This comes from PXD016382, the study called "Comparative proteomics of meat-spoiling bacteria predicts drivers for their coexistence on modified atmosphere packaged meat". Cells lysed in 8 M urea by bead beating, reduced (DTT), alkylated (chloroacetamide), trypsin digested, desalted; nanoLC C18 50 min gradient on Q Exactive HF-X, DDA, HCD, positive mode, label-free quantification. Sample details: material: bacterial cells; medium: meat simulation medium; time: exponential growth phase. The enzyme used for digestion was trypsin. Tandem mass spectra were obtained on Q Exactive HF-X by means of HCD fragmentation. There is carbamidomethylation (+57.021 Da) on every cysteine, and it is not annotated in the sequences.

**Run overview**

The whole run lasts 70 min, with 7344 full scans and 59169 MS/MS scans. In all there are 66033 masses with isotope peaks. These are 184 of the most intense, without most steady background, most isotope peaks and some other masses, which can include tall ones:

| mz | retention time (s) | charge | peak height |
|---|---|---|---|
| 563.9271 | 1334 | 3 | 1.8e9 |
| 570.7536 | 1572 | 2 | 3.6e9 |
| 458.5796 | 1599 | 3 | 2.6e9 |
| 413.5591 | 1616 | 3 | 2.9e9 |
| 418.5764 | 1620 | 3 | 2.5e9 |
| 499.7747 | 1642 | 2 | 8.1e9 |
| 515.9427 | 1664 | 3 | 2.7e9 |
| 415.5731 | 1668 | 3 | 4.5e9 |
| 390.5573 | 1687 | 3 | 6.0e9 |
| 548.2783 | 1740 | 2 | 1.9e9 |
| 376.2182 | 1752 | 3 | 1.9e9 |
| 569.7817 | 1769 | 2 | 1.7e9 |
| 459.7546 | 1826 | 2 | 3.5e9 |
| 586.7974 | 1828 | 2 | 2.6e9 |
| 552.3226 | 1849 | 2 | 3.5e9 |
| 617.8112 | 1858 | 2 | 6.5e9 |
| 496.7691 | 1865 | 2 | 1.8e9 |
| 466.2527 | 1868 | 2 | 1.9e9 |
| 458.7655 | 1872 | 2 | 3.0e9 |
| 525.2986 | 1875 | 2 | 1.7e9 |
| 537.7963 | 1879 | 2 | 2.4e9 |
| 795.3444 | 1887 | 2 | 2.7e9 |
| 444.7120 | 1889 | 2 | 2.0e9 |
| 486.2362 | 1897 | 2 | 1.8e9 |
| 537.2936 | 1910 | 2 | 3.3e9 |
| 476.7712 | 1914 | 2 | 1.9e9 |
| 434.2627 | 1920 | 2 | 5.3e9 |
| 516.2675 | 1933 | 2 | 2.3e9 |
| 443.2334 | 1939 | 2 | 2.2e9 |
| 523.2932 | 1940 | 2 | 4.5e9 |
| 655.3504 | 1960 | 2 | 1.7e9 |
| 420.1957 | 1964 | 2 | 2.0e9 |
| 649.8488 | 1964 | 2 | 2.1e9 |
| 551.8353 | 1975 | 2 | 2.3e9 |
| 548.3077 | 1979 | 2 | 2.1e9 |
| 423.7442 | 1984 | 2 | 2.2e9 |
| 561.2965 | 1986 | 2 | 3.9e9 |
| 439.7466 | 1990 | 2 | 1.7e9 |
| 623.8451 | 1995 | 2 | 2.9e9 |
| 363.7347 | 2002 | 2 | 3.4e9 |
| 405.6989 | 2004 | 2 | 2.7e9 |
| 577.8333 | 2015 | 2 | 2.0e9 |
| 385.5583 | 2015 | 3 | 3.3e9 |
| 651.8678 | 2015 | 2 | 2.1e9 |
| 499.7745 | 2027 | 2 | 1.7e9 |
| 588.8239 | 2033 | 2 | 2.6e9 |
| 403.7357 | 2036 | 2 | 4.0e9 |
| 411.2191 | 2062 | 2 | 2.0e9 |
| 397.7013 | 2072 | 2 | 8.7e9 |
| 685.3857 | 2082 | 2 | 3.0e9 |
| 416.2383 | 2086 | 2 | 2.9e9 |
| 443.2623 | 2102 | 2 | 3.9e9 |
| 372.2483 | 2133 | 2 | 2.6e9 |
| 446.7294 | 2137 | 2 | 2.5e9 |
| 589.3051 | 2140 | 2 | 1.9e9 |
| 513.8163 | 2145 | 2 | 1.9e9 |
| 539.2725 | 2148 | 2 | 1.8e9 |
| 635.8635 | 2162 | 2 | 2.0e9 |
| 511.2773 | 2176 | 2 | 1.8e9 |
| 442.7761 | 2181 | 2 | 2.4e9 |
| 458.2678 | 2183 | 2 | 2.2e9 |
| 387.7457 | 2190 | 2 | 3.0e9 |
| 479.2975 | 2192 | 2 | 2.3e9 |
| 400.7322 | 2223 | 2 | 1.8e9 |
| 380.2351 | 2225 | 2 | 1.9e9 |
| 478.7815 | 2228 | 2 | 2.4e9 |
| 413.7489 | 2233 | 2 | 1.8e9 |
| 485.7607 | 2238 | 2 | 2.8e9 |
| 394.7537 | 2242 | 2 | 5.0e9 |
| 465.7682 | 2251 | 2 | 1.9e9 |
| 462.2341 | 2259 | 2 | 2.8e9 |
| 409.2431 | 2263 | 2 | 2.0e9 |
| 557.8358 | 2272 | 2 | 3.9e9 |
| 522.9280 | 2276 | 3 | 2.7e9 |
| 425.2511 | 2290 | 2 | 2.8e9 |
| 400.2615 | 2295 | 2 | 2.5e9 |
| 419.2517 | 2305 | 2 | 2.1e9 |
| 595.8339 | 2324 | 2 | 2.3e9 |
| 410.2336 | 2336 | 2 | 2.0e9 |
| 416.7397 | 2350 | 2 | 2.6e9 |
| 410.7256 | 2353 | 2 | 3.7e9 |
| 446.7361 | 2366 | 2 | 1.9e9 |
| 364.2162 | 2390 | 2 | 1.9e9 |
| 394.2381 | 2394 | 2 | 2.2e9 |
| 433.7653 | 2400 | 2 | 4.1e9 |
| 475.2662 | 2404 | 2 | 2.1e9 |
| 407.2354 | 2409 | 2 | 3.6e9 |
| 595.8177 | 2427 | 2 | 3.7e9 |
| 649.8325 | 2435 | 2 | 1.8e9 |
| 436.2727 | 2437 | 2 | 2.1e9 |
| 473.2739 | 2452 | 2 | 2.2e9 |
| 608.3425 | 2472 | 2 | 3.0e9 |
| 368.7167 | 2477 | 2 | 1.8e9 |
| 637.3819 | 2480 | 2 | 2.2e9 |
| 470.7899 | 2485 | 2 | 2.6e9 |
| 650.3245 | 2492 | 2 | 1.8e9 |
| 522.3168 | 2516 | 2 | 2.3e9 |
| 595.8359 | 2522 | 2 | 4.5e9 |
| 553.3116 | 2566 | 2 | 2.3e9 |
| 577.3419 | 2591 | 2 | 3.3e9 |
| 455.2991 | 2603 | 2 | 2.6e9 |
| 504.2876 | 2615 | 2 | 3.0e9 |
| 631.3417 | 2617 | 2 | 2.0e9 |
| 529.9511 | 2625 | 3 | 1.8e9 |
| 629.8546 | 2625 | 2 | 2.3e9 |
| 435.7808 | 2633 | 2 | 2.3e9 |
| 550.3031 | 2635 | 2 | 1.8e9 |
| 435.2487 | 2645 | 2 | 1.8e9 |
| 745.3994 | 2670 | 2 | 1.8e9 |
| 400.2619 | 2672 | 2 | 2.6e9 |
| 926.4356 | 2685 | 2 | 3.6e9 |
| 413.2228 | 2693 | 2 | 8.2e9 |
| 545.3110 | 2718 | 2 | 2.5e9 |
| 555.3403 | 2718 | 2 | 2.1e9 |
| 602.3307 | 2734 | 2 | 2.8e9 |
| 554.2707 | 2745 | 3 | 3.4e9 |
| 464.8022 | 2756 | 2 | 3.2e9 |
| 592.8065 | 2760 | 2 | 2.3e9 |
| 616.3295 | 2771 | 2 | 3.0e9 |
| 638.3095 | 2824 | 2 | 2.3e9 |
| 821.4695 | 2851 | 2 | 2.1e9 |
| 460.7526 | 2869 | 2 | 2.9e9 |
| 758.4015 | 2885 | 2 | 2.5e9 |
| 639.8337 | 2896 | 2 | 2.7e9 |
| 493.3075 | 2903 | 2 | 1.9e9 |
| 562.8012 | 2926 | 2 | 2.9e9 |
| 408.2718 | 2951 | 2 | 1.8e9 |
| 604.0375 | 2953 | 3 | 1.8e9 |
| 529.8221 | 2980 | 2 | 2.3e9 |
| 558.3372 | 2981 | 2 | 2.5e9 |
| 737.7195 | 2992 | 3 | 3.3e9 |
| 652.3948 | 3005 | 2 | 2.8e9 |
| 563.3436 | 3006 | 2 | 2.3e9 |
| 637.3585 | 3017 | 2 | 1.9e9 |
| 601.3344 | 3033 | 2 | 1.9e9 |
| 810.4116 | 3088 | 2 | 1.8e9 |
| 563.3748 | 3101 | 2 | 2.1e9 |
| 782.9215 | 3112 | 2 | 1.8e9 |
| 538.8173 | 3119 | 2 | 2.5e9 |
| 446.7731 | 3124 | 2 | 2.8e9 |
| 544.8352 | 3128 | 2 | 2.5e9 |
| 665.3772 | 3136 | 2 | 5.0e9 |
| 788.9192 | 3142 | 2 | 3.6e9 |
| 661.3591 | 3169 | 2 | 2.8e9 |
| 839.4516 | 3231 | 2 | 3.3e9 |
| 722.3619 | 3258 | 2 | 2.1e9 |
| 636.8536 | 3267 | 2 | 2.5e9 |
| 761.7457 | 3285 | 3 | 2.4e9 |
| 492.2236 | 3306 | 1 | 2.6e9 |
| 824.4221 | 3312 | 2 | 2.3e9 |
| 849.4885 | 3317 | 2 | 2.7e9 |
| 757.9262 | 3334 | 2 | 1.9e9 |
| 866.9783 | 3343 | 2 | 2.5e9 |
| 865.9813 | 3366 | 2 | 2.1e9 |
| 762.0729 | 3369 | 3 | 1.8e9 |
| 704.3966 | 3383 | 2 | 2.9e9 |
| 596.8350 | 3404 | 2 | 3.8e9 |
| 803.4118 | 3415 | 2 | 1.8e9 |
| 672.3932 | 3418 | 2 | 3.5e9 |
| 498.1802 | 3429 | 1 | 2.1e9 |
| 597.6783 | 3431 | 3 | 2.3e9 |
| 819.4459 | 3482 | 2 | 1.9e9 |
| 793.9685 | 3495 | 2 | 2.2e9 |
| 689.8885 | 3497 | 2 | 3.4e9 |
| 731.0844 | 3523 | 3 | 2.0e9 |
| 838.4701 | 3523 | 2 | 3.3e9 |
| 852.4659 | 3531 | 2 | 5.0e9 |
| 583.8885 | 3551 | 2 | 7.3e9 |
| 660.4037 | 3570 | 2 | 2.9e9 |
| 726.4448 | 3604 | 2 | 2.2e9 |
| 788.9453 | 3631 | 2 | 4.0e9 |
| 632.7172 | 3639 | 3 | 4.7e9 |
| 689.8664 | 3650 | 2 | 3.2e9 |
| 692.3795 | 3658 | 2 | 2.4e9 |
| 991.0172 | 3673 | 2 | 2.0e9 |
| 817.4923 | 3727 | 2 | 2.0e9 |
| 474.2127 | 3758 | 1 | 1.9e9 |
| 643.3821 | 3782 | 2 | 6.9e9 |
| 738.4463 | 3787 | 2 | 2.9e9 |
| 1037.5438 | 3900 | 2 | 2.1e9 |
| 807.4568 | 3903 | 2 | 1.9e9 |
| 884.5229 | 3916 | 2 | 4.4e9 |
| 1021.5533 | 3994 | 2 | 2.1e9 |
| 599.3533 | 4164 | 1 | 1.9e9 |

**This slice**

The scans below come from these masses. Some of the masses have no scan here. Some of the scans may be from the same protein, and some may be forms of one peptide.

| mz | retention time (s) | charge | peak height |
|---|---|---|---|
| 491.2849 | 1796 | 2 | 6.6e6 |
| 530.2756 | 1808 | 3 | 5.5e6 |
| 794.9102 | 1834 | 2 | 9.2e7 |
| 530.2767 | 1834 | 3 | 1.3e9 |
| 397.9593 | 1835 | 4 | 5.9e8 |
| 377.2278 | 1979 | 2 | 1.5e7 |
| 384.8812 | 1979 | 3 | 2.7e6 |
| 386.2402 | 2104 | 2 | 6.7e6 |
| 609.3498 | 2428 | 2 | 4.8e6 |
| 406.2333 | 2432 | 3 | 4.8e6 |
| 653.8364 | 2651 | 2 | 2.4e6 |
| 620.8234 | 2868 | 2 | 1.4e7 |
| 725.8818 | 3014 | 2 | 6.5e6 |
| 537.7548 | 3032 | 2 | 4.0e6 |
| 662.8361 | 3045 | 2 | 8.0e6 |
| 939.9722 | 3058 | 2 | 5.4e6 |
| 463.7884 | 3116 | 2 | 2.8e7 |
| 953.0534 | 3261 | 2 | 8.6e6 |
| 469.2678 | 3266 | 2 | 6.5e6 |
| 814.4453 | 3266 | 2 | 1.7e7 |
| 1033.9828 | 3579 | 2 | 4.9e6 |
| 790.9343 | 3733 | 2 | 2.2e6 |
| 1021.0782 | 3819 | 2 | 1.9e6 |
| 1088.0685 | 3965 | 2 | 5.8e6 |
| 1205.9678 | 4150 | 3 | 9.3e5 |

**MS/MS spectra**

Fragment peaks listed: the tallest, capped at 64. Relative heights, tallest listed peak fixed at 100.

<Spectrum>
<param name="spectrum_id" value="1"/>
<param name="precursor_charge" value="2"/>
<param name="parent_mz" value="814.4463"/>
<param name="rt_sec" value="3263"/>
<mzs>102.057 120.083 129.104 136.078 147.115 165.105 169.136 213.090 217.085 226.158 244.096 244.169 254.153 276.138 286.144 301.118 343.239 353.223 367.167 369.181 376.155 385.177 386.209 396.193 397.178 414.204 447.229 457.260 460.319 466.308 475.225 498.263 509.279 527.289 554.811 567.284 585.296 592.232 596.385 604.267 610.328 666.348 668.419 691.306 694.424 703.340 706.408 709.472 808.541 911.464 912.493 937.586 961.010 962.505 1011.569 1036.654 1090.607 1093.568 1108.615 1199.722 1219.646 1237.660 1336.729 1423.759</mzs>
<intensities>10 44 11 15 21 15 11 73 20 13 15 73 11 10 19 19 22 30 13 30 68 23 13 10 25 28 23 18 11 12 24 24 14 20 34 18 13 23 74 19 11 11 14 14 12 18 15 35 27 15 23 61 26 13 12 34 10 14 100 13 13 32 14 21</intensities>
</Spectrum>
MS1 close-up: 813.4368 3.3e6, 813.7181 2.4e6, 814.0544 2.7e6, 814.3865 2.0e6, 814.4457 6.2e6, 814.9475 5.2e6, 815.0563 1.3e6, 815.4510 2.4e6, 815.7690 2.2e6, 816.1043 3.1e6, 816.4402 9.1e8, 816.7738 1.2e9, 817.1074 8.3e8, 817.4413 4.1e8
Best hit: TDPDYVEVLPGVVPK
Chance of being right: 0.99
Next best: none in contention
Fragment annotation: y6 596.39; y2 244.17; internal PDY 376.16; y9 937.59; y7 709.47; y10 1036.65; internal PGVV 353.22; y8 808.54; internal PDYV 475.23; b5 592.23; y3 343.24; y1 147.12; b2 217.09; a3 286.14; internal PDYVE 604.27; internal PDYVEV 703.34; y13²⁺ 706.41; immonium Y 136.08; b6 691.31; y2-H2O 226.16; y11 1199.72; internal PGV 254.15; y1-H2O 129.10; immonium E 102.06

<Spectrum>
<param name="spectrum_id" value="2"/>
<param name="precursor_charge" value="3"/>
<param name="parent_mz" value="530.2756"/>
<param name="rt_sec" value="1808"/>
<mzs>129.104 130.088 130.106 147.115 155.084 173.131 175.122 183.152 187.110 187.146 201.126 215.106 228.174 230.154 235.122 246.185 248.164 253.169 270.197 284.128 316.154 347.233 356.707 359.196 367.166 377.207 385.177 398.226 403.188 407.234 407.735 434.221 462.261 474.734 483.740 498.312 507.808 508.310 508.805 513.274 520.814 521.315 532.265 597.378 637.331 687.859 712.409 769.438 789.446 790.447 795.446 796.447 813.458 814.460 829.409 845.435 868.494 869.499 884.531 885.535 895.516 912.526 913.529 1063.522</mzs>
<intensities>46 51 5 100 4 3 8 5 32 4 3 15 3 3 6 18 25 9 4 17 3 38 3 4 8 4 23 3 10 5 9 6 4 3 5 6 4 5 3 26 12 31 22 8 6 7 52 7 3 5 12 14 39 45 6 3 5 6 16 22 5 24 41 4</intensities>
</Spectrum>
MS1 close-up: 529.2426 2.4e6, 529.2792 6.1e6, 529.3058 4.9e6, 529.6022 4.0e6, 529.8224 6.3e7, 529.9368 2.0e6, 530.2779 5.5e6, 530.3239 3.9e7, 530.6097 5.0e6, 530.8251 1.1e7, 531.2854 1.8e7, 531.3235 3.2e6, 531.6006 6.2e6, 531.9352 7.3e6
Best hit: DVTPIPHN(deam)GCRPPK
Chance of being right: 0.90
Next best: none in contention
Fragment annotation: y1 147.12; y1-NH3 130.09; y1-H2O 129.10; a2 187.11; y9²⁺ 532.27; b2 215.11; y12²⁺ 687.86; y7 829.41; y11²⁺ 637.33; y8²⁺ 483.74; y1-H2O isotope 130.11; y9 1063.52; b3 316.15

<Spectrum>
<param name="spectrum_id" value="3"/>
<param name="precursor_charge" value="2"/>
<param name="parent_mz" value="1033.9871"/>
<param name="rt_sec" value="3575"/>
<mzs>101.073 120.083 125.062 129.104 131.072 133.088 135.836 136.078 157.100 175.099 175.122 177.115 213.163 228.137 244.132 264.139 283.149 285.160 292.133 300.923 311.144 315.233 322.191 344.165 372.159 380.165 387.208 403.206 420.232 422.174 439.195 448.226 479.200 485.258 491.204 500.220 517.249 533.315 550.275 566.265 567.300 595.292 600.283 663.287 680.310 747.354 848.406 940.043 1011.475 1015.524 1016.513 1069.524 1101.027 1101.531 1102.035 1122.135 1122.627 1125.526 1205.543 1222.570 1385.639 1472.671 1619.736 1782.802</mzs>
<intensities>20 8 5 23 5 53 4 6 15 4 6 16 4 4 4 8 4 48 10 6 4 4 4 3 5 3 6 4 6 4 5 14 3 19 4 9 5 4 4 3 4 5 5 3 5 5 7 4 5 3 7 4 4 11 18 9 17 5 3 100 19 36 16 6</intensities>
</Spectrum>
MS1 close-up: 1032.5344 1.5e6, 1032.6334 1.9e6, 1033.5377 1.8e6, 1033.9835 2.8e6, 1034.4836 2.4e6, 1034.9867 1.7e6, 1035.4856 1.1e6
Best hit: GVQYFSYPNYTFDYFR
Chance of being right: 0.99
Next best: none in contention
Fragment annotation: y9 1222.57; b3 285.16; y11 1472.67; a2 129.10; immonium Q 101.07; y3 485.26; y10 1385.64; y12 1619.74; b2 157.10; b4 448.23; internal QY 292.13; internal QY-CO 264.14; immonium F 120.08; y6 848.41; immonium Y 136.08; y1 175.12; a4 420.23; y13 1782.80; y4 600.28; y7 1011.48; b5 595.29; y8 1125.53; y5 747.35; internal YF 311.14; internal YF-CO 283.15; a5 567.30; y2 322.19; internal VQ 228.14; y9-NH3 1205.54

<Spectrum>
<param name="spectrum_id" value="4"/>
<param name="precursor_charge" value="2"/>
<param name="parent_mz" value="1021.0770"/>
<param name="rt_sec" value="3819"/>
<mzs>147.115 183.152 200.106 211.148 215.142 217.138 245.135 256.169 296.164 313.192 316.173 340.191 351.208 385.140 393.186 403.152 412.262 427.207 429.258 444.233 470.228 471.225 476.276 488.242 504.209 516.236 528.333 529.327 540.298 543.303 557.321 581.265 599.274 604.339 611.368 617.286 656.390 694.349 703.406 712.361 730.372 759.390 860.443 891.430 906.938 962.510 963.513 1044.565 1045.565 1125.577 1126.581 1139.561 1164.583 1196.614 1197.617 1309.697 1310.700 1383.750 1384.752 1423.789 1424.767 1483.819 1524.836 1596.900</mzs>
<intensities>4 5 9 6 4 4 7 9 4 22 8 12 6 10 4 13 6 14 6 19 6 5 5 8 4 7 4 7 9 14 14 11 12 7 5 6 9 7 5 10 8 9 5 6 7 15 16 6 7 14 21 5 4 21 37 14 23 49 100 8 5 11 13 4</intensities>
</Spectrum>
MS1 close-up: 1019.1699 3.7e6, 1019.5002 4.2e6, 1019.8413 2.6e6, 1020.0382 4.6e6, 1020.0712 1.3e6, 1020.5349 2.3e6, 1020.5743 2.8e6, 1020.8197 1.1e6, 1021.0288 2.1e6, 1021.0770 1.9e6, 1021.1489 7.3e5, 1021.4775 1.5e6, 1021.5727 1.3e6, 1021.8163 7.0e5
Best hit: QAIMLVPEIALTPQMVER with an M+2 precursor
Chance of being right: 0.90
Next best: none in contention
Fragment annotation: y12 isotope 1384.75; y12 1383.75; b3 313.19; b4 444.23; b4-NH3 427.21; b5 557.32; internal PEI 340.19; b2 200.11; b6 656.39; y6 759.39; b5-NH3 540.30; internal AIM 316.17; a5 529.33; y9 isotope 1045.57; internal AIML 429.26; y9 1044.57; y7 860.44; b3-NH3 296.16

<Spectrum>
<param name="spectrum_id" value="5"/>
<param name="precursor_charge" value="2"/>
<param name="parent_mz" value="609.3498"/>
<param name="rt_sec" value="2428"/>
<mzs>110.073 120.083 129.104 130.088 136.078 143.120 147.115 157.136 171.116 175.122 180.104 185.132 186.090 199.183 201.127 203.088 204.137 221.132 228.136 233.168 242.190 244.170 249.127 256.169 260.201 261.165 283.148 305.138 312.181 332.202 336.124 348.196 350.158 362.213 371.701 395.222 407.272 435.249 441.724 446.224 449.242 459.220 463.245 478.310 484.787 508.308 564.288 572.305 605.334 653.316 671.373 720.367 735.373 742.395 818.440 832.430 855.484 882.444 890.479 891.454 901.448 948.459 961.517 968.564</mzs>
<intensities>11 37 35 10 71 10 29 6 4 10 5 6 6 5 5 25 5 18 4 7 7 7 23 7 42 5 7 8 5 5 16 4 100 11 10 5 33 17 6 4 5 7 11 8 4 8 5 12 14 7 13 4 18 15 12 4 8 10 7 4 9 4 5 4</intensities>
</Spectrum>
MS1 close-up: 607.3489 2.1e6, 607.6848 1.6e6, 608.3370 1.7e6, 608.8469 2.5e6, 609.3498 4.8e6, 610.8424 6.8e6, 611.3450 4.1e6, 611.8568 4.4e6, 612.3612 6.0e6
Best hit: TFLLHGVTGSGK with an M+1 precursor
Chance of being right: 0.99
Next best: none in contention
Fragment annotation: immonium F 120.08; y1-H2O 129.10; y1 147.12; b2 249.13; a2 221.13; b8²⁺ 435.25; y8 742.40; y7 605.33; b3 362.21; immonium H 110.07; y1-NH3 130.09; y8²⁺ 371.70; y9 855.48; y5 449.24; y2 204.14; y10 968.56; y10²⁺ 484.79; y4 348.20

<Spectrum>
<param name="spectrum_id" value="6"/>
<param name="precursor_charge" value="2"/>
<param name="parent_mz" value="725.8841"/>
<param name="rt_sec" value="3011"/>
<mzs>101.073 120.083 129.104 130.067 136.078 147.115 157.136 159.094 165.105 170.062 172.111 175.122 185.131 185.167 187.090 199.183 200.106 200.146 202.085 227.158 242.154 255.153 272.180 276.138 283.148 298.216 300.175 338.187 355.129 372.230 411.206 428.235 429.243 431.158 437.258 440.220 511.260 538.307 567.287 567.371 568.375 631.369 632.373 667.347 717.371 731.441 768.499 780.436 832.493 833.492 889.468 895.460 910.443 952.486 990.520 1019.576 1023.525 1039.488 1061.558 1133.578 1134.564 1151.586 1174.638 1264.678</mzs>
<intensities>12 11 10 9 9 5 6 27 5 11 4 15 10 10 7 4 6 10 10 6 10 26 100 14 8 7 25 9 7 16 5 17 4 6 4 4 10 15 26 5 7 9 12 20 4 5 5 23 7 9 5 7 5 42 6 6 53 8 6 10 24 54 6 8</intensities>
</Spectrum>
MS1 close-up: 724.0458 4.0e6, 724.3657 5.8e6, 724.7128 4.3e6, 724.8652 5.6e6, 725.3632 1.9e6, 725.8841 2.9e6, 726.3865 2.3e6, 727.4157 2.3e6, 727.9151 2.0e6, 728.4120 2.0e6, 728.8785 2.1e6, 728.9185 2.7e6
Best hit: WIQAGDIETVYR
Chance of being right: 0.99
Next best: none in contention
Fragment annotation: a2 272.18; y10 1151.59; y9 1023.53; y8 952.49; immonium W 159.09; y10-H2O²⁺ 567.29; b2 300.18; y10-NH3 1134.56; y6 780.44; y5 667.35; b3 428.24; y4 538.31; y1 175.12; immonium Q 101.07; y10-H2O 1133.58; internal IQ 242.15; y2 338.19; immonium Y 136.08; y11 1264.68; y7 895.46; internal QA 200.11; b3-NH3 411.21; precursor-NH3²⁺ 717.37; y3 437.26; internal QA-CO 172.11

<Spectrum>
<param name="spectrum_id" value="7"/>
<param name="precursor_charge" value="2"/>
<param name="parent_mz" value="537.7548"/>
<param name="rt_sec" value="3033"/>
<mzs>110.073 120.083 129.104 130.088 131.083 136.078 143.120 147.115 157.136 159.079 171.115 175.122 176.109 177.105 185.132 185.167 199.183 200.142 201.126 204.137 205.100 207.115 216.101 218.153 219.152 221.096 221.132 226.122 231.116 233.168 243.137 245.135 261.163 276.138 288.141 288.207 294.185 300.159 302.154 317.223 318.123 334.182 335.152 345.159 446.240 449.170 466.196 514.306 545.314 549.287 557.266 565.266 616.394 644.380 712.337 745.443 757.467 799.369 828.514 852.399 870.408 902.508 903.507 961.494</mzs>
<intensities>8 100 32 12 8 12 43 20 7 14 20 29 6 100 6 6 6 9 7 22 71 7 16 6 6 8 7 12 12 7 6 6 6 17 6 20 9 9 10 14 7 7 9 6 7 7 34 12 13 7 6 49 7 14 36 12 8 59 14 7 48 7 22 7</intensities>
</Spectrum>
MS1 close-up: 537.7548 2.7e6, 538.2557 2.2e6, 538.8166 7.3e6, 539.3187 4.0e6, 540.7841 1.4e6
Best hit: GFASFVMCR
Chance of being right: 0.99
Next best: none in contention
Fragment annotation: immonium F 120.08; a2 177.11; b2 205.10; y6 799.37; y4 565.27; y7 870.41; y5 712.34; y3 466.20; y1 175.12; b3 276.14; internal AS 159.08; y2 335.15; internal AS-CO 131.08; y3-NH3 449.17; y7-H2O 852.40; internal SFV 334.18; b4-H2O 345.16

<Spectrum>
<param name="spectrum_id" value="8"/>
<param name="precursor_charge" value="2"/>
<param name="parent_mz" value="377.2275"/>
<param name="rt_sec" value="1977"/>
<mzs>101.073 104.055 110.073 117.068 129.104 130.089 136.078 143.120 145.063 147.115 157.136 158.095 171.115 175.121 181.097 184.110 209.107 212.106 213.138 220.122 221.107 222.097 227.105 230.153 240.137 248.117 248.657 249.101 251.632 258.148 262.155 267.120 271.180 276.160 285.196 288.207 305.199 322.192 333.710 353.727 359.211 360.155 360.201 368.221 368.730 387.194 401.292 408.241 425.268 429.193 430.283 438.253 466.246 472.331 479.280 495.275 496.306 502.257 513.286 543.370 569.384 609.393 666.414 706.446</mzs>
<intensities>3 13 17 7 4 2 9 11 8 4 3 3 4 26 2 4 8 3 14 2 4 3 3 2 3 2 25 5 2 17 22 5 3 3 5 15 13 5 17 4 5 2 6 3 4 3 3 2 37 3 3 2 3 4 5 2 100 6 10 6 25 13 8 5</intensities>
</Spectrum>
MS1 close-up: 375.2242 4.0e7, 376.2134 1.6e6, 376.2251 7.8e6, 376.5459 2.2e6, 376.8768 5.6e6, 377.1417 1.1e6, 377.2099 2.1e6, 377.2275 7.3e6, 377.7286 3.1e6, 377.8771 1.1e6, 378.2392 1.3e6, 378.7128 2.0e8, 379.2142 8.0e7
Best hit: SGIAHIR
Chance of being right: 0.99
Next best: none in contention
Fragment annotation: y4 496.31; y3 425.27; y1 175.12; y4²⁺ 248.66; b3 258.15; y6²⁺ 333.71; immonium H 110.07; y2 288.21; y5²⁺ 305.20; y5 609.39; internal GI-CO 143.12; y6 666.41; b2 145.06; internal AH 209.11; a2 117.07; y4-NH3 479.28; internal IAH 322.19; internal GI 171.12; y2-NH3 271.18; precursor-H2O²⁺ 368.22; b5 466.25; y1-NH3 158.10; b3-H2O 240.14; y3-NH3 408.24; a3 230.15; a5 438.25

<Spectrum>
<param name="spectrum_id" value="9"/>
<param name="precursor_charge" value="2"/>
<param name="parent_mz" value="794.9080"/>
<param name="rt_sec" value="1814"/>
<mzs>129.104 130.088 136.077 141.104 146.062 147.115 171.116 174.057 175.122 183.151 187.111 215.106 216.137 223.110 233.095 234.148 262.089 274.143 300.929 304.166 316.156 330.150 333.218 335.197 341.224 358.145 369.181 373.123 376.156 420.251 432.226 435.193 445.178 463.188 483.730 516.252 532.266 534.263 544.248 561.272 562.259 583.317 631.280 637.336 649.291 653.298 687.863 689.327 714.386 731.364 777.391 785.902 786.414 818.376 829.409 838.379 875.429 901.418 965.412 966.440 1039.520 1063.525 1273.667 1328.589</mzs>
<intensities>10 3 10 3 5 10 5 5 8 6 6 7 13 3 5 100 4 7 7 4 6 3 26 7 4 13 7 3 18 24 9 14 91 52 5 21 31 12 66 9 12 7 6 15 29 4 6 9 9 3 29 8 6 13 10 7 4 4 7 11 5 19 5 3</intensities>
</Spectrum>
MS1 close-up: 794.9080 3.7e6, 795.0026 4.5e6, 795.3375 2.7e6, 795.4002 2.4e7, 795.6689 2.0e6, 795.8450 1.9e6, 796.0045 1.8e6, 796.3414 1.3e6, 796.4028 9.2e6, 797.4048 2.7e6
Same neutral mass as scan 2, at another charge and at about the same time. The peaks in common include that scan's b2, b3, y1, y7, y9, y9²⁺, y11²⁺ and y12²⁺.
Best hit: DVTPIPHN(deam)GCRPPK
Chance of being right: 0.90
Next best: none in contention
Fragment annotation: y9²⁺ 532.27; y9 1063.53; y11²⁺ 637.34; y1-H2O 129.10; y1 147.12; y7 829.41; y6 714.39; precursor-H2O²⁺ 785.90; b2 215.11; b3 316.16; y12²⁺ 687.86; a2 187.11; y11 1273.67; y3 341.22; b8 875.43; y1-NH3 130.09

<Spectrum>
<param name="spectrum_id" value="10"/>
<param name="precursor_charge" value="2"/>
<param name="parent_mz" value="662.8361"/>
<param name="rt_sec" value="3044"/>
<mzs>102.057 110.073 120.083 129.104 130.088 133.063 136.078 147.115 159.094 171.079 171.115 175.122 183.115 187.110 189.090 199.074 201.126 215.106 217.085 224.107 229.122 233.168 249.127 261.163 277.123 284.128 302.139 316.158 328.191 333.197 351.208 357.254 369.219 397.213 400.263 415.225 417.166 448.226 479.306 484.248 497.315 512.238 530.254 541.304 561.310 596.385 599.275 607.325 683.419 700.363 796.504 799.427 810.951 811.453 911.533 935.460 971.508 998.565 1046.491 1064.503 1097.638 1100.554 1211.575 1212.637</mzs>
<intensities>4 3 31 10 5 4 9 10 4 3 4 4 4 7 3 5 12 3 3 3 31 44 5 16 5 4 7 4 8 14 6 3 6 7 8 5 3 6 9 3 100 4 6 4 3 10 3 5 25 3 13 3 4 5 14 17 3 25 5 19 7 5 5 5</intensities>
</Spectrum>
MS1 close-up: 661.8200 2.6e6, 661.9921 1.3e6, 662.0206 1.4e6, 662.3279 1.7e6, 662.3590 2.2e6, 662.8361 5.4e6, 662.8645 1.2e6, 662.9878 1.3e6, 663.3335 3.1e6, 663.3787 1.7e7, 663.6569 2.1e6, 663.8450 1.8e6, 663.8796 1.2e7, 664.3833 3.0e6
Best hit: LFEGSETLDWK
Chance of being right: 0.99
Next best: none in contention
Fragment annotation: a2 233.17; immonium F 120.08; y9 1064.50; y8 935.46; b2 261.16; y2 333.20; y1-H2O 129.10; y1 147.12; y3 448.23; y1-NH3 130.09; y9-H2O 1046.49; y10 1211.58; immonium E 102.06; immonium W 159.09; y4 561.31
Looks chimeric with: LDVSDLSVPPGVK, charge 2, m/z 663.37; its peaks: b2 229.12; b3 328.19; y4 400.26; b4 415.23; y5 497.32; b5 530.25; y6 596.39; y7 683.42; y8 796.50; y9 911.53; y10 998.57; y11 1097.64

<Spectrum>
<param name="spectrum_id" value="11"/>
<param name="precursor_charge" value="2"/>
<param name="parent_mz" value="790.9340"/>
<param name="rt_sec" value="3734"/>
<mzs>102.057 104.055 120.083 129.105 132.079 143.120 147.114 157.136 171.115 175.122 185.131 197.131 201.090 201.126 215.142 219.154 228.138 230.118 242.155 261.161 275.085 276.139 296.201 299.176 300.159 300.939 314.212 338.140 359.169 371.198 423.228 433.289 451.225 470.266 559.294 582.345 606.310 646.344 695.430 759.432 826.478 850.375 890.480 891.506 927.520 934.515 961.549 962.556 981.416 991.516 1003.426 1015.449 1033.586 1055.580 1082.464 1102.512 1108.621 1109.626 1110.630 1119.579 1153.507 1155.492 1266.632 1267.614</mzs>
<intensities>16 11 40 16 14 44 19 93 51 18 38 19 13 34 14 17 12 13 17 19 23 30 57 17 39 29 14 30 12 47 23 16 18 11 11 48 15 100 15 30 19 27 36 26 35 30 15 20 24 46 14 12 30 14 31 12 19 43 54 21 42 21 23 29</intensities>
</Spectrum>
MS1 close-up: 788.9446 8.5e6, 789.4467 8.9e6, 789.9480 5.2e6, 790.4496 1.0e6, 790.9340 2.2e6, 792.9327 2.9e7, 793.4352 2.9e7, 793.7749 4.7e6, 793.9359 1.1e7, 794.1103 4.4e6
Best hit: ISIFQTMLPNLM(ox)R with an M+1 precursor
Chance of being right: 0.95
Next best: none in contention
Fragment annotation: y5 646.34; b3-H2O 296.20; y5-CH4SO 582.35; y8 991.52; immonium F 120.08; y7 890.48; y8-CH4SO 927.52; b2 201.13; y6 759.43; b8 934.52; y10 1266.63; y9 1119.58; y1 175.12; y6-CH4SO 695.43; y9-CH4SO 1055.58; b3 314.21; immonium M 104.06

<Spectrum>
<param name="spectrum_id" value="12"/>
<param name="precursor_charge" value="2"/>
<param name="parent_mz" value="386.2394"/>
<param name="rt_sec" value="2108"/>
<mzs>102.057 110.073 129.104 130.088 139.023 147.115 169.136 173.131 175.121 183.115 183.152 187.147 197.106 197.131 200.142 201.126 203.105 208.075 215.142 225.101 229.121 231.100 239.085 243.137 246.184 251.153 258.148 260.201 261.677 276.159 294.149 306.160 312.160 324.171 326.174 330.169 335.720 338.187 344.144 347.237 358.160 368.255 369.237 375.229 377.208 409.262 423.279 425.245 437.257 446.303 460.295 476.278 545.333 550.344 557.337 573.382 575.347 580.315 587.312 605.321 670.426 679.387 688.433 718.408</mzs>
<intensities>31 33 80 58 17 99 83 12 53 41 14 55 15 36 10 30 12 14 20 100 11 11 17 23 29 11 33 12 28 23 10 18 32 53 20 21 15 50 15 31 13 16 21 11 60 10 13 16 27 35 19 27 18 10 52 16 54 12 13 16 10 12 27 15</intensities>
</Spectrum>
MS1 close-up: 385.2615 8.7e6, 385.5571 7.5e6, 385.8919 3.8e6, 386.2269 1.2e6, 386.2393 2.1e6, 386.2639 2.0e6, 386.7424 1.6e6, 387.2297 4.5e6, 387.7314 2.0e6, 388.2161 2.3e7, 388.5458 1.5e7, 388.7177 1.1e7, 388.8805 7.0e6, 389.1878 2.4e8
Best hit: no confident match

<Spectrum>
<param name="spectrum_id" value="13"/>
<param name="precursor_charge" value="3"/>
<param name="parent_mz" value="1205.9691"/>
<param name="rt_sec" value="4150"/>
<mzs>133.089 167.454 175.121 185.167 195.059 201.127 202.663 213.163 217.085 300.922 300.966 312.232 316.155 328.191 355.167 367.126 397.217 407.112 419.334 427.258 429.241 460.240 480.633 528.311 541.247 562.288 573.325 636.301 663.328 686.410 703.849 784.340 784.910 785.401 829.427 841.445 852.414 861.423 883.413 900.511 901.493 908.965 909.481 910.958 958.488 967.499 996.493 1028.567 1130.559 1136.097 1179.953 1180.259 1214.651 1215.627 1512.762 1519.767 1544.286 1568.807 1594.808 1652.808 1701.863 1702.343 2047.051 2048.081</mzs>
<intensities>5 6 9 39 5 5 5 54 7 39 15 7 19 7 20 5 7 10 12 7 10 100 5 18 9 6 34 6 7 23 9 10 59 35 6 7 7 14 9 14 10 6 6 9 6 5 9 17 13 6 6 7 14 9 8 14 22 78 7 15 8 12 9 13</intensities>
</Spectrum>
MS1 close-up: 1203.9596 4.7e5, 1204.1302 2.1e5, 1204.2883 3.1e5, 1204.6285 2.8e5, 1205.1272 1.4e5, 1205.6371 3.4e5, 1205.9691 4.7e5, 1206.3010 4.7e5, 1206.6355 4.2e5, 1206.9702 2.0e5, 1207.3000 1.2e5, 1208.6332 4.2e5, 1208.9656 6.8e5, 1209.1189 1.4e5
Best hit: VIVDTPAMTVDRPFDYLIPEQWQDVILPGMR with an M+1 precursor
Chance of being right: 0.99
Next best: none in contention
Fragment annotation: y4 460.24; y13 1568.81; y13²⁺ 784.91; b2 213.16; a2 185.17; y5 573.33; y6 686.41; y26²⁺ 1544.29; internal PEQ 355.17; internal VDT 316.16; b5 528.31; y9 1028.57; y8 900.51; y10 1214.65; internal IVDT 429.24; internal PEQWQD 784.34; b16²⁺ 910.96; b18 2047.05; y1 175.12; internal PEQW 541.25; b26-H2O²⁺ 1512.76; y29²⁺ 1701.86; b3 312.23; y14²⁺ 841.45; y27²⁺ 1594.81; internal IVD 328.19; internal DT 217.09; b4 427.26; b15²⁺ 829.43; b17-H2O²⁺ 958.49; internal TV 201.13; b17²⁺ 967.50

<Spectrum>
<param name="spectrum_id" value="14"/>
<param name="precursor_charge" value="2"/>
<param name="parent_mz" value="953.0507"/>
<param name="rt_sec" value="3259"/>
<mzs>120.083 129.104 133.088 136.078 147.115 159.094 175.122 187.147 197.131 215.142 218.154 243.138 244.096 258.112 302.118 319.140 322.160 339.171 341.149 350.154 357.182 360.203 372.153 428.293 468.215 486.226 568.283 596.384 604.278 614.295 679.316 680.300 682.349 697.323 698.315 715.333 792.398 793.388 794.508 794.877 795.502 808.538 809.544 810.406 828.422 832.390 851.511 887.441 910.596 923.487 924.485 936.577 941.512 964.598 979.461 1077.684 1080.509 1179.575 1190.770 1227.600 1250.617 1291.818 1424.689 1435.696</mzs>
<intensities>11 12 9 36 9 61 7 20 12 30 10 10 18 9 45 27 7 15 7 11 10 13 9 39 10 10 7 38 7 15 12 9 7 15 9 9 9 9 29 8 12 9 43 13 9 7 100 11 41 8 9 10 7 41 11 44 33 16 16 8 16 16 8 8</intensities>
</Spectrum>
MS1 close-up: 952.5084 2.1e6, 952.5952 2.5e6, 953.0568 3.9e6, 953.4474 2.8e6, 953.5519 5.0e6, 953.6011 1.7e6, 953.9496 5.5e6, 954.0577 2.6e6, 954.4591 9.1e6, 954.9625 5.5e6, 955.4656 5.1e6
Best hit: ELNEQTILLGPTPAPIAK
Chance of being right: 0.99
Next best: none in contention
Fragment annotation: y9 851.51; y11 1077.68; y10 964.60; y4 428.29; y6 596.38; a2 215.14; internal NE 244.10; y13 1291.82; y12 1190.77; b3-H2O 339.17; b6-H2O 697.32; b7-H2O 810.41; y1-H2O 129.10; b2 243.14; b3 357.18; b4 486.23; b4-H2O 468.22; y2 218.15; b7 828.42; b6-NH3 698.32; internal EQ 258.11; y1 147.12; b8-NH3 924.49; b6 715.33; b8 941.51

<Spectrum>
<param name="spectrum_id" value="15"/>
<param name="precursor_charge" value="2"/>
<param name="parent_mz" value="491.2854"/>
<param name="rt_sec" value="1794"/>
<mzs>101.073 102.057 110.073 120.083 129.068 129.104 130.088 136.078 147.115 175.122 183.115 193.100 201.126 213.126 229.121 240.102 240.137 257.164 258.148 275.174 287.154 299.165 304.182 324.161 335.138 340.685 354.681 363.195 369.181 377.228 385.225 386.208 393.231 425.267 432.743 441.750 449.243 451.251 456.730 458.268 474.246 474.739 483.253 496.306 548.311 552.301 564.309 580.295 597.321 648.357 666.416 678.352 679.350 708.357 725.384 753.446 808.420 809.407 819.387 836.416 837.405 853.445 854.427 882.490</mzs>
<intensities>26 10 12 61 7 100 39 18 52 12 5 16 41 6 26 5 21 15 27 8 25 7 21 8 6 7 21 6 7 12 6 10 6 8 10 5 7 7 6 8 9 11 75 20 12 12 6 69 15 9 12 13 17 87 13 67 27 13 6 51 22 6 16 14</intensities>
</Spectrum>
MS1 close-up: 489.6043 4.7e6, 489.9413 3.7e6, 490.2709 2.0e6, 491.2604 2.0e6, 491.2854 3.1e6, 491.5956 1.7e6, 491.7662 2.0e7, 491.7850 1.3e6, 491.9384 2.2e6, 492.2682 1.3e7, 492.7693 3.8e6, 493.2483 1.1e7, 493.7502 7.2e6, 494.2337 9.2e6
Against scan 8, the neutral mass is about 228.12 Da heavier. The peaks in common include that scan's y1, y3, y4 and y6.
Best hit: VESGIAHIR
Chance of being right: 0.99
Next best: none in contention
Fragment annotation: y7 753.45; a2 201.13; b2 229.12; y4 496.31; y8 882.49; immonium H 110.07; y6 666.42; y1 175.12; y7²⁺ 377.23; immonium E 102.06; y8-H2O²⁺ 432.74; y3 425.27; y8²⁺ 441.75

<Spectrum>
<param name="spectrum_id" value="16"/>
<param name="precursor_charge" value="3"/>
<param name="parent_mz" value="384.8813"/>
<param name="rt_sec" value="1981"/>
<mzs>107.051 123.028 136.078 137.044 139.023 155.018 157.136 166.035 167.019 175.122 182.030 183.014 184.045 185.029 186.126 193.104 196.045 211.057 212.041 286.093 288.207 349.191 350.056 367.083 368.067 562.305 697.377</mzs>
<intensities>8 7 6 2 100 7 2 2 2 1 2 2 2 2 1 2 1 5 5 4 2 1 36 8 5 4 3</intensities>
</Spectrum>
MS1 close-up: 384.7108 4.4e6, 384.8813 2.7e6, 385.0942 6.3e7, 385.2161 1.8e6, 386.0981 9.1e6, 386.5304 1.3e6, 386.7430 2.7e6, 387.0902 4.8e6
Best hit: unassigned

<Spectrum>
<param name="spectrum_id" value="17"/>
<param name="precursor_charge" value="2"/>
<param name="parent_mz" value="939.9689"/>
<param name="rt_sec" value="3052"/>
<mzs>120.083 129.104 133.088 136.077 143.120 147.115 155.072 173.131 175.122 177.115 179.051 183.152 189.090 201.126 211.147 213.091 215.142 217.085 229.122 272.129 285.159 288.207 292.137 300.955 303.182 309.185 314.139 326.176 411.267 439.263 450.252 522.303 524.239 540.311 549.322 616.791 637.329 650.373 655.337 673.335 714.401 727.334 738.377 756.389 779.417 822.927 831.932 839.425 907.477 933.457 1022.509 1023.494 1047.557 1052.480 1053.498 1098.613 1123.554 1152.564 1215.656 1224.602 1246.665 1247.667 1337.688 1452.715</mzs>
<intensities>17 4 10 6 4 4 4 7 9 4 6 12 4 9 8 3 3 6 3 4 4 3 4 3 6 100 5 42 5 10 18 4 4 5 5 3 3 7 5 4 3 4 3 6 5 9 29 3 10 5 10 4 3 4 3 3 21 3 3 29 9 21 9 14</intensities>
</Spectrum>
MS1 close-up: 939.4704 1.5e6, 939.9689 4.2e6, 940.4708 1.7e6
Best hit: SEPLDLTTDQETVFQR
Chance of being right: 0.99
Next best: none in contention
Fragment annotation: internal PLD 326.18; y14²⁺ 831.93; y10 1224.60; y9 1123.55; y3 450.25; immonium F 120.08; y12 1452.72; internal PL-CO 183.15; y8 1022.51; y7 907.48; internal PLDL 439.26; y11 1337.69; internal TV 201.13; y14-H2O²⁺ 822.93; y1 175.12; internal PL 211.15; internal TV-CO 173.13; y5 650.37; b2 217.09; b7 756.39; y2 303.18; y6 779.42; b3 314.14; b6 655.34; internal PLDLT 540.31; y4 549.32; b5-H2O 524.24; a2 189.09; internal LD 229.12; b7-H2O 738.38; b6-H2O 637.33; internal LT 215.14; b8-H2O 839.43

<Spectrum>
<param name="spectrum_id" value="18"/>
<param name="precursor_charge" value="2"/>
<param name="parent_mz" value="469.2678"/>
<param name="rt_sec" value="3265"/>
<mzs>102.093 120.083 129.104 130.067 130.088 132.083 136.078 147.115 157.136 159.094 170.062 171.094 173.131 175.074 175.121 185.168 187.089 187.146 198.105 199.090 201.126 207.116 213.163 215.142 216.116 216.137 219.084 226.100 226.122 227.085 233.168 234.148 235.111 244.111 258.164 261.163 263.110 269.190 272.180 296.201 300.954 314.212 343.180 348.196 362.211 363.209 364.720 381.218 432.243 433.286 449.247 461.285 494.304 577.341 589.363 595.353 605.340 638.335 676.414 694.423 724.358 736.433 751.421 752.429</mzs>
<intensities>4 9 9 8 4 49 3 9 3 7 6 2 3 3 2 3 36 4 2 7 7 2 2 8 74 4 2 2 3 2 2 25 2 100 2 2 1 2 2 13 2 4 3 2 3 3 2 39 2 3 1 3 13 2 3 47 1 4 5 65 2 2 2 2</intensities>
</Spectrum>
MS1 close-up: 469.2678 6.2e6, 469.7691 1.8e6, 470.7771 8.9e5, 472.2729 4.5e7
Best hit: GWVTIFSK
Chance of being right: 0.99
Next best: none in contention
Fragment annotation: b2 244.11; a2 216.12; y6 694.42; y5 595.35; y3 381.22; y2 234.15; internal VTI-H2O 296.20; y4 494.30; y1-H2O 129.10; y1 147.12; immonium F 120.08; internal TI 215.14; immonium W 159.09; internal VT 201.13; y6-H2O 676.41; internal TI-CO 187.15; y2-H2O 216.14; internal VTI 314.21; y1-NH3 130.09; y3-H2O 363.21; internal TIF 362.21; internal VT-CO 173.13; b3 343.18; internal VTIF 461.29; y7-NH3²⁺ 432.24; b2-H2O 226.10; y5-H2O 577.34; internal FS 235.11; internal FS-CO 207.12; internal IF-CO 233.17; internal IFS 348.20; internal IF 261.16; internal TIFS 449.25

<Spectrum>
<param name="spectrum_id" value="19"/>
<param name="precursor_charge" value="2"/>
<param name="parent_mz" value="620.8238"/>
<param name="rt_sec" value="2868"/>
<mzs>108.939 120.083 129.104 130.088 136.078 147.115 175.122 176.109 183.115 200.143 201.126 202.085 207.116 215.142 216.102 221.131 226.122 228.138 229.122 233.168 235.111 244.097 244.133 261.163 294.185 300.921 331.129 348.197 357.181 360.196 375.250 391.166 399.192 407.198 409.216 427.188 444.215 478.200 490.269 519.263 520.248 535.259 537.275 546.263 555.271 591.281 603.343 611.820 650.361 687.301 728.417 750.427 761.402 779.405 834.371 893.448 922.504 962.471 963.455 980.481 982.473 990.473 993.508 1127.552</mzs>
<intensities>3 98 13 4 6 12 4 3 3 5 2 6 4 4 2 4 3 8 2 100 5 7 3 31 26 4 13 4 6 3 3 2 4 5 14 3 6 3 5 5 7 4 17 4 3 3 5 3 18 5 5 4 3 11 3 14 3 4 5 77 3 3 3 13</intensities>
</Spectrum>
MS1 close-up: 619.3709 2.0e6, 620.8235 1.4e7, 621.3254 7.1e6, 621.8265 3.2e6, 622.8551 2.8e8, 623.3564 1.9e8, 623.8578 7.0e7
Best hit: TNDFIIFKDQ
Chance of being right: 0.80
Next best: none in contention
Fragment annotation: immonium F 120.08; y5 650.36; y4 537.28; b3 331.13; y2-H2O 244.10; y4-NH3 520.25; b8²⁺ 490.27; y4-H2O 519.26; b5 591.28; b4 478.20; precursor-H2O²⁺ 611.82; b2 216.10

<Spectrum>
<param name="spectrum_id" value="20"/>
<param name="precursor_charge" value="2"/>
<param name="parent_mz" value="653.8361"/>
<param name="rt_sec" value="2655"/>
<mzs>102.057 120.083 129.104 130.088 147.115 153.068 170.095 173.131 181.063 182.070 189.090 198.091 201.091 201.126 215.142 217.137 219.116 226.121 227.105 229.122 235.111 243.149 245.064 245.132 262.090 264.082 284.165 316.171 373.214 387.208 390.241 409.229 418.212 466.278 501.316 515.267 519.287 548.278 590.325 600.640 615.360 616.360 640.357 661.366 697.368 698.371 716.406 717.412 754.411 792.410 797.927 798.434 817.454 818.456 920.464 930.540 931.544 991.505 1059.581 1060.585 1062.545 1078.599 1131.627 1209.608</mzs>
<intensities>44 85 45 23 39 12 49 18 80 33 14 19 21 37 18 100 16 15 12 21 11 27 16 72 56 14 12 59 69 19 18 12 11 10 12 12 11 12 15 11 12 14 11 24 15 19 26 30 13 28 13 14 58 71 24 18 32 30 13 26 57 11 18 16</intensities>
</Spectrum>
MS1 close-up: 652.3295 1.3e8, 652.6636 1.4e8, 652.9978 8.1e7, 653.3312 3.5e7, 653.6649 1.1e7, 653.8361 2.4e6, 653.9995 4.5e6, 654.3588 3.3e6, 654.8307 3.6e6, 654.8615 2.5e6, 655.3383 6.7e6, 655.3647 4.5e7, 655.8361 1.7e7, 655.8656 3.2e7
Best hit: PFAAQMAAETAAK
Chance of being right: 0.99
Next best: none in contention
Fragment annotation: a2 217.14; immonium F 120.08; b2 245.13; y4-NH3 373.21; b3 316.17; y11 1062.55; y1-H2O 129.10; immonium E 102.06; y1 147.12; y2-NH3 201.13; y10 991.51; y8 792.41; y7 661.37; y9 920.46; y1-NH3 130.09; b4 387.21; y4 390.24; y12 1209.61; y6 590.33; b5 515.27; internal FAAQ 418.21; y5 519.29

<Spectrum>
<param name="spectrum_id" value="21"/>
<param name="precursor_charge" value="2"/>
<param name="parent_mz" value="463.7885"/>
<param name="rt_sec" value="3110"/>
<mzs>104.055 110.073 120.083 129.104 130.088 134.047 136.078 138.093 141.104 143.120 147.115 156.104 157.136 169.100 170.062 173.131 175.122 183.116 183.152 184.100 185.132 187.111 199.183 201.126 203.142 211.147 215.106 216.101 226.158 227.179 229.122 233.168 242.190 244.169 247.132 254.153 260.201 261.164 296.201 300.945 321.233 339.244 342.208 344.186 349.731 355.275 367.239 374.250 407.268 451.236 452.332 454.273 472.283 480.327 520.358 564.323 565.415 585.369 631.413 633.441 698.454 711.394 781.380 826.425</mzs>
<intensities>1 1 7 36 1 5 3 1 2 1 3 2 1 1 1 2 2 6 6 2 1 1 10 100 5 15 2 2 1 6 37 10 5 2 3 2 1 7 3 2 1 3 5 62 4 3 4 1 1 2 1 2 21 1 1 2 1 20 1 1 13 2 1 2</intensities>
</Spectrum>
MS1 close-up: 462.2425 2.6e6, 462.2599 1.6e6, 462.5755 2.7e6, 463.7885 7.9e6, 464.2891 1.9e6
Best hit: DLIIKPLD
Chance of being right: 0.99
Next best: none in contention
Fragment annotation: a2 201.13; y3 344.19; b2 229.12; y4 472.28; y5 585.37; internal PL 211.15; y6 698.45; internal LI-CO 199.18; internal PL-CO 183.15; internal LI 227.18; internal IK 242.19; y1 134.05; b3 342.21; y6²⁺ 349.73; internal IIK 355.28; y2 247.13; internal IKP 339.24; y4-H2O 454.27; internal IIKP 452.33; internal KP 226.16

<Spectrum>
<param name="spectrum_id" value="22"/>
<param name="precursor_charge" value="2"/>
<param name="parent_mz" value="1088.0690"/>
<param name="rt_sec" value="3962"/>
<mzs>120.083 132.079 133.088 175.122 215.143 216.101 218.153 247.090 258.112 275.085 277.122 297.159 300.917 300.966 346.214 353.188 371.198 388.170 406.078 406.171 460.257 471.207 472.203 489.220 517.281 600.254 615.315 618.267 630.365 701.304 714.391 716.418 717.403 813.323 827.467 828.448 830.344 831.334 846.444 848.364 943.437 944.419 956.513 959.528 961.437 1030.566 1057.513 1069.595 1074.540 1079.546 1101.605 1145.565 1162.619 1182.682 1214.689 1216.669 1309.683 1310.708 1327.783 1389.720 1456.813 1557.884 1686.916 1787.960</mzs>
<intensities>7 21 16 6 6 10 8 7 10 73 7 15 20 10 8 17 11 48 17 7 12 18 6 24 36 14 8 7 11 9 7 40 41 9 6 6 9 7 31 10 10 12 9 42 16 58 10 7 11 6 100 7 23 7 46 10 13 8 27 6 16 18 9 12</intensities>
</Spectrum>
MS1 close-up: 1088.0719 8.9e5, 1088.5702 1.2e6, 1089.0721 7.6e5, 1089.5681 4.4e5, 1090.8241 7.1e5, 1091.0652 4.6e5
Best hit: NCLTETELIAALESLGNQAK
Chance of being right: 0.99
Next best: none in contention
Fragment annotation: y11 1101.61; b2 275.09; y10 1030.57; b3 388.17; y12 1214.69; y9 959.53; y7 717.40; y5 517.28; y8 846.44; y13 1327.78; b4 489.22; y15 1557.88; b4-H2O 471.21; b8 961.44; y14 1456.81; b5-H2O 600.25; y17 1787.96; b8-NH3 944.42; y4 460.26; y6 630.37; b9 1074.54; b8-H2O 943.44; b7 848.36; b9-NH3 1057.51; b6-H2O 701.30; y16 1686.92; b7-H2O 830.34; y2 218.15; y3 346.21; b5 618.27; a2 247.09; b7-NH3 831.33; b10 1145.57; internal LT 215.14; precursor-NH3²⁺ 1079.55

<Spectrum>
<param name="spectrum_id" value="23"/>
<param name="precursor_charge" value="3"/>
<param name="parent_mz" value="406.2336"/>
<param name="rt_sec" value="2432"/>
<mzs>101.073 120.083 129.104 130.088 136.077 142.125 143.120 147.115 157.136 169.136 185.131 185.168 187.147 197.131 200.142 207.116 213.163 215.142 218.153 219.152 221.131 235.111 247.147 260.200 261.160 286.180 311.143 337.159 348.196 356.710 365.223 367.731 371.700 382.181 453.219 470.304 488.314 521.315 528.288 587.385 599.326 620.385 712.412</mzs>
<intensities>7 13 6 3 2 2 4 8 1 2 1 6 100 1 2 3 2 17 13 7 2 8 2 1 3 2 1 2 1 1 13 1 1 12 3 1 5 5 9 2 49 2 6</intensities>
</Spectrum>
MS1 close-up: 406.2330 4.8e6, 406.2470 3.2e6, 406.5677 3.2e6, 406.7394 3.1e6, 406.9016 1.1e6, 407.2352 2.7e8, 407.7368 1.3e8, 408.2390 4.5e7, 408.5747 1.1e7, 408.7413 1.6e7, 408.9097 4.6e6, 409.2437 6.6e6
Best hit: TFLLHGVTGSGK
Chance of being right: 0.60
Next best: none in contention
Fragment annotation: immonium F 120.08; y1 147.12; y1-NH3 130.09; a2 221.13; y8²⁺ 371.70

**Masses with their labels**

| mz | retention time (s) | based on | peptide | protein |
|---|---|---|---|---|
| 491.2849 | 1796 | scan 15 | VESGIAHIR | rpsK |
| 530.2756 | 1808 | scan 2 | DVTPIPHN(deam)GCRPPK | rpsK |
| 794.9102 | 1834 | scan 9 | DVTPIPHN(deam)GCRPPK | rpsK |
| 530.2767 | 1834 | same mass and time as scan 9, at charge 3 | DVTPIPHN(deam)GCRPPK | rpsK |
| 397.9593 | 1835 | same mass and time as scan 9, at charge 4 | DVTPIPHN(deam)GCRPPK | rpsK |
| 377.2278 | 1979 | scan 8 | SGIAHIR | rpsK |
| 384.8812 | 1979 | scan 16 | not assigned | - |
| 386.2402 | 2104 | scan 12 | not assigned | - |
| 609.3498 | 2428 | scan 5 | TFLLHGVTGSGK with an M+1 precursor | priA |
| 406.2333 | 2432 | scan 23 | TFLLHGVTGSGK (uncertain) | priA, if the peptide is right |
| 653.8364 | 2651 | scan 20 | PFAAQMAAETAAK | rpsK |
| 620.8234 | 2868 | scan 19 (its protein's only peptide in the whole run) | TNDFIIFKDQ (uncertain) | mdxD, if the peptide is right (rests on one peptide) |
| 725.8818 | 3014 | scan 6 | WIQAGDIETVYR | priA |
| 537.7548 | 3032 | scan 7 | GFASFVMCR | priA |
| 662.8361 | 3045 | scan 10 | LFEGSETLDWK | priA |
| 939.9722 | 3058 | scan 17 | SEPLDLTTDQETVFQR | priA |
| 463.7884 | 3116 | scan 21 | DLIIKPLD | 3-keto-disaccharide hydrolase domain-containing protein (A0A291KJ21) |
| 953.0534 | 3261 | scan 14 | ELNEQTILLGPTPAPIAK | priA |
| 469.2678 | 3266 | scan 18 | GWVTIFSK | priA |
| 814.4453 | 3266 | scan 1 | TDPDYVEVLPGVVPK | glpP |
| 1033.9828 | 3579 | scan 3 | GVQYFSYPNYTFDYFR | 3-keto-disaccharide hydrolase domain-containing protein (A0A291KJ21) |
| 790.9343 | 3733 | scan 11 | ISIFQTMLPNLM(ox)R with an M+1 precursor | priA |
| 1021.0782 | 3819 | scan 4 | QAIMLVPEIALTPQMVER with an M+2 precursor | priA |
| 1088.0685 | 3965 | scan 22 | NCLTETELIAALESLGNQAK | a variant or close relative of priA |
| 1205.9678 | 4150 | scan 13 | VIVDTPAMTVDRPFDYLIPEQWQDVILPGMR with an M+1 precursor | priA |

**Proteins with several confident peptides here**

- Scans 2, 8, 9, 15 and 20: 4 peptides of Small ribosomal subunit protein uS11 (rpsK, A0A1D2KGU2). These scans cover residues 16-24, 60-72 and 112-125 of its 129 residues.
- Scans 3 and 21: 2 peptides of 3-keto-disaccharide hydrolase domain-containing protein (CNY62_00800, A0A291KJ21). These scans cover residues 104-119 and 190-197 of its 197 residues.
- Scans 4, 5, 6, 7, 10, 11, 13, 14, 17, 18 and 22: 11 peptides of Replication restart protein PriA (priA, A0A1D2LDI7) or of its close relatives. Scan 23 may belong here too.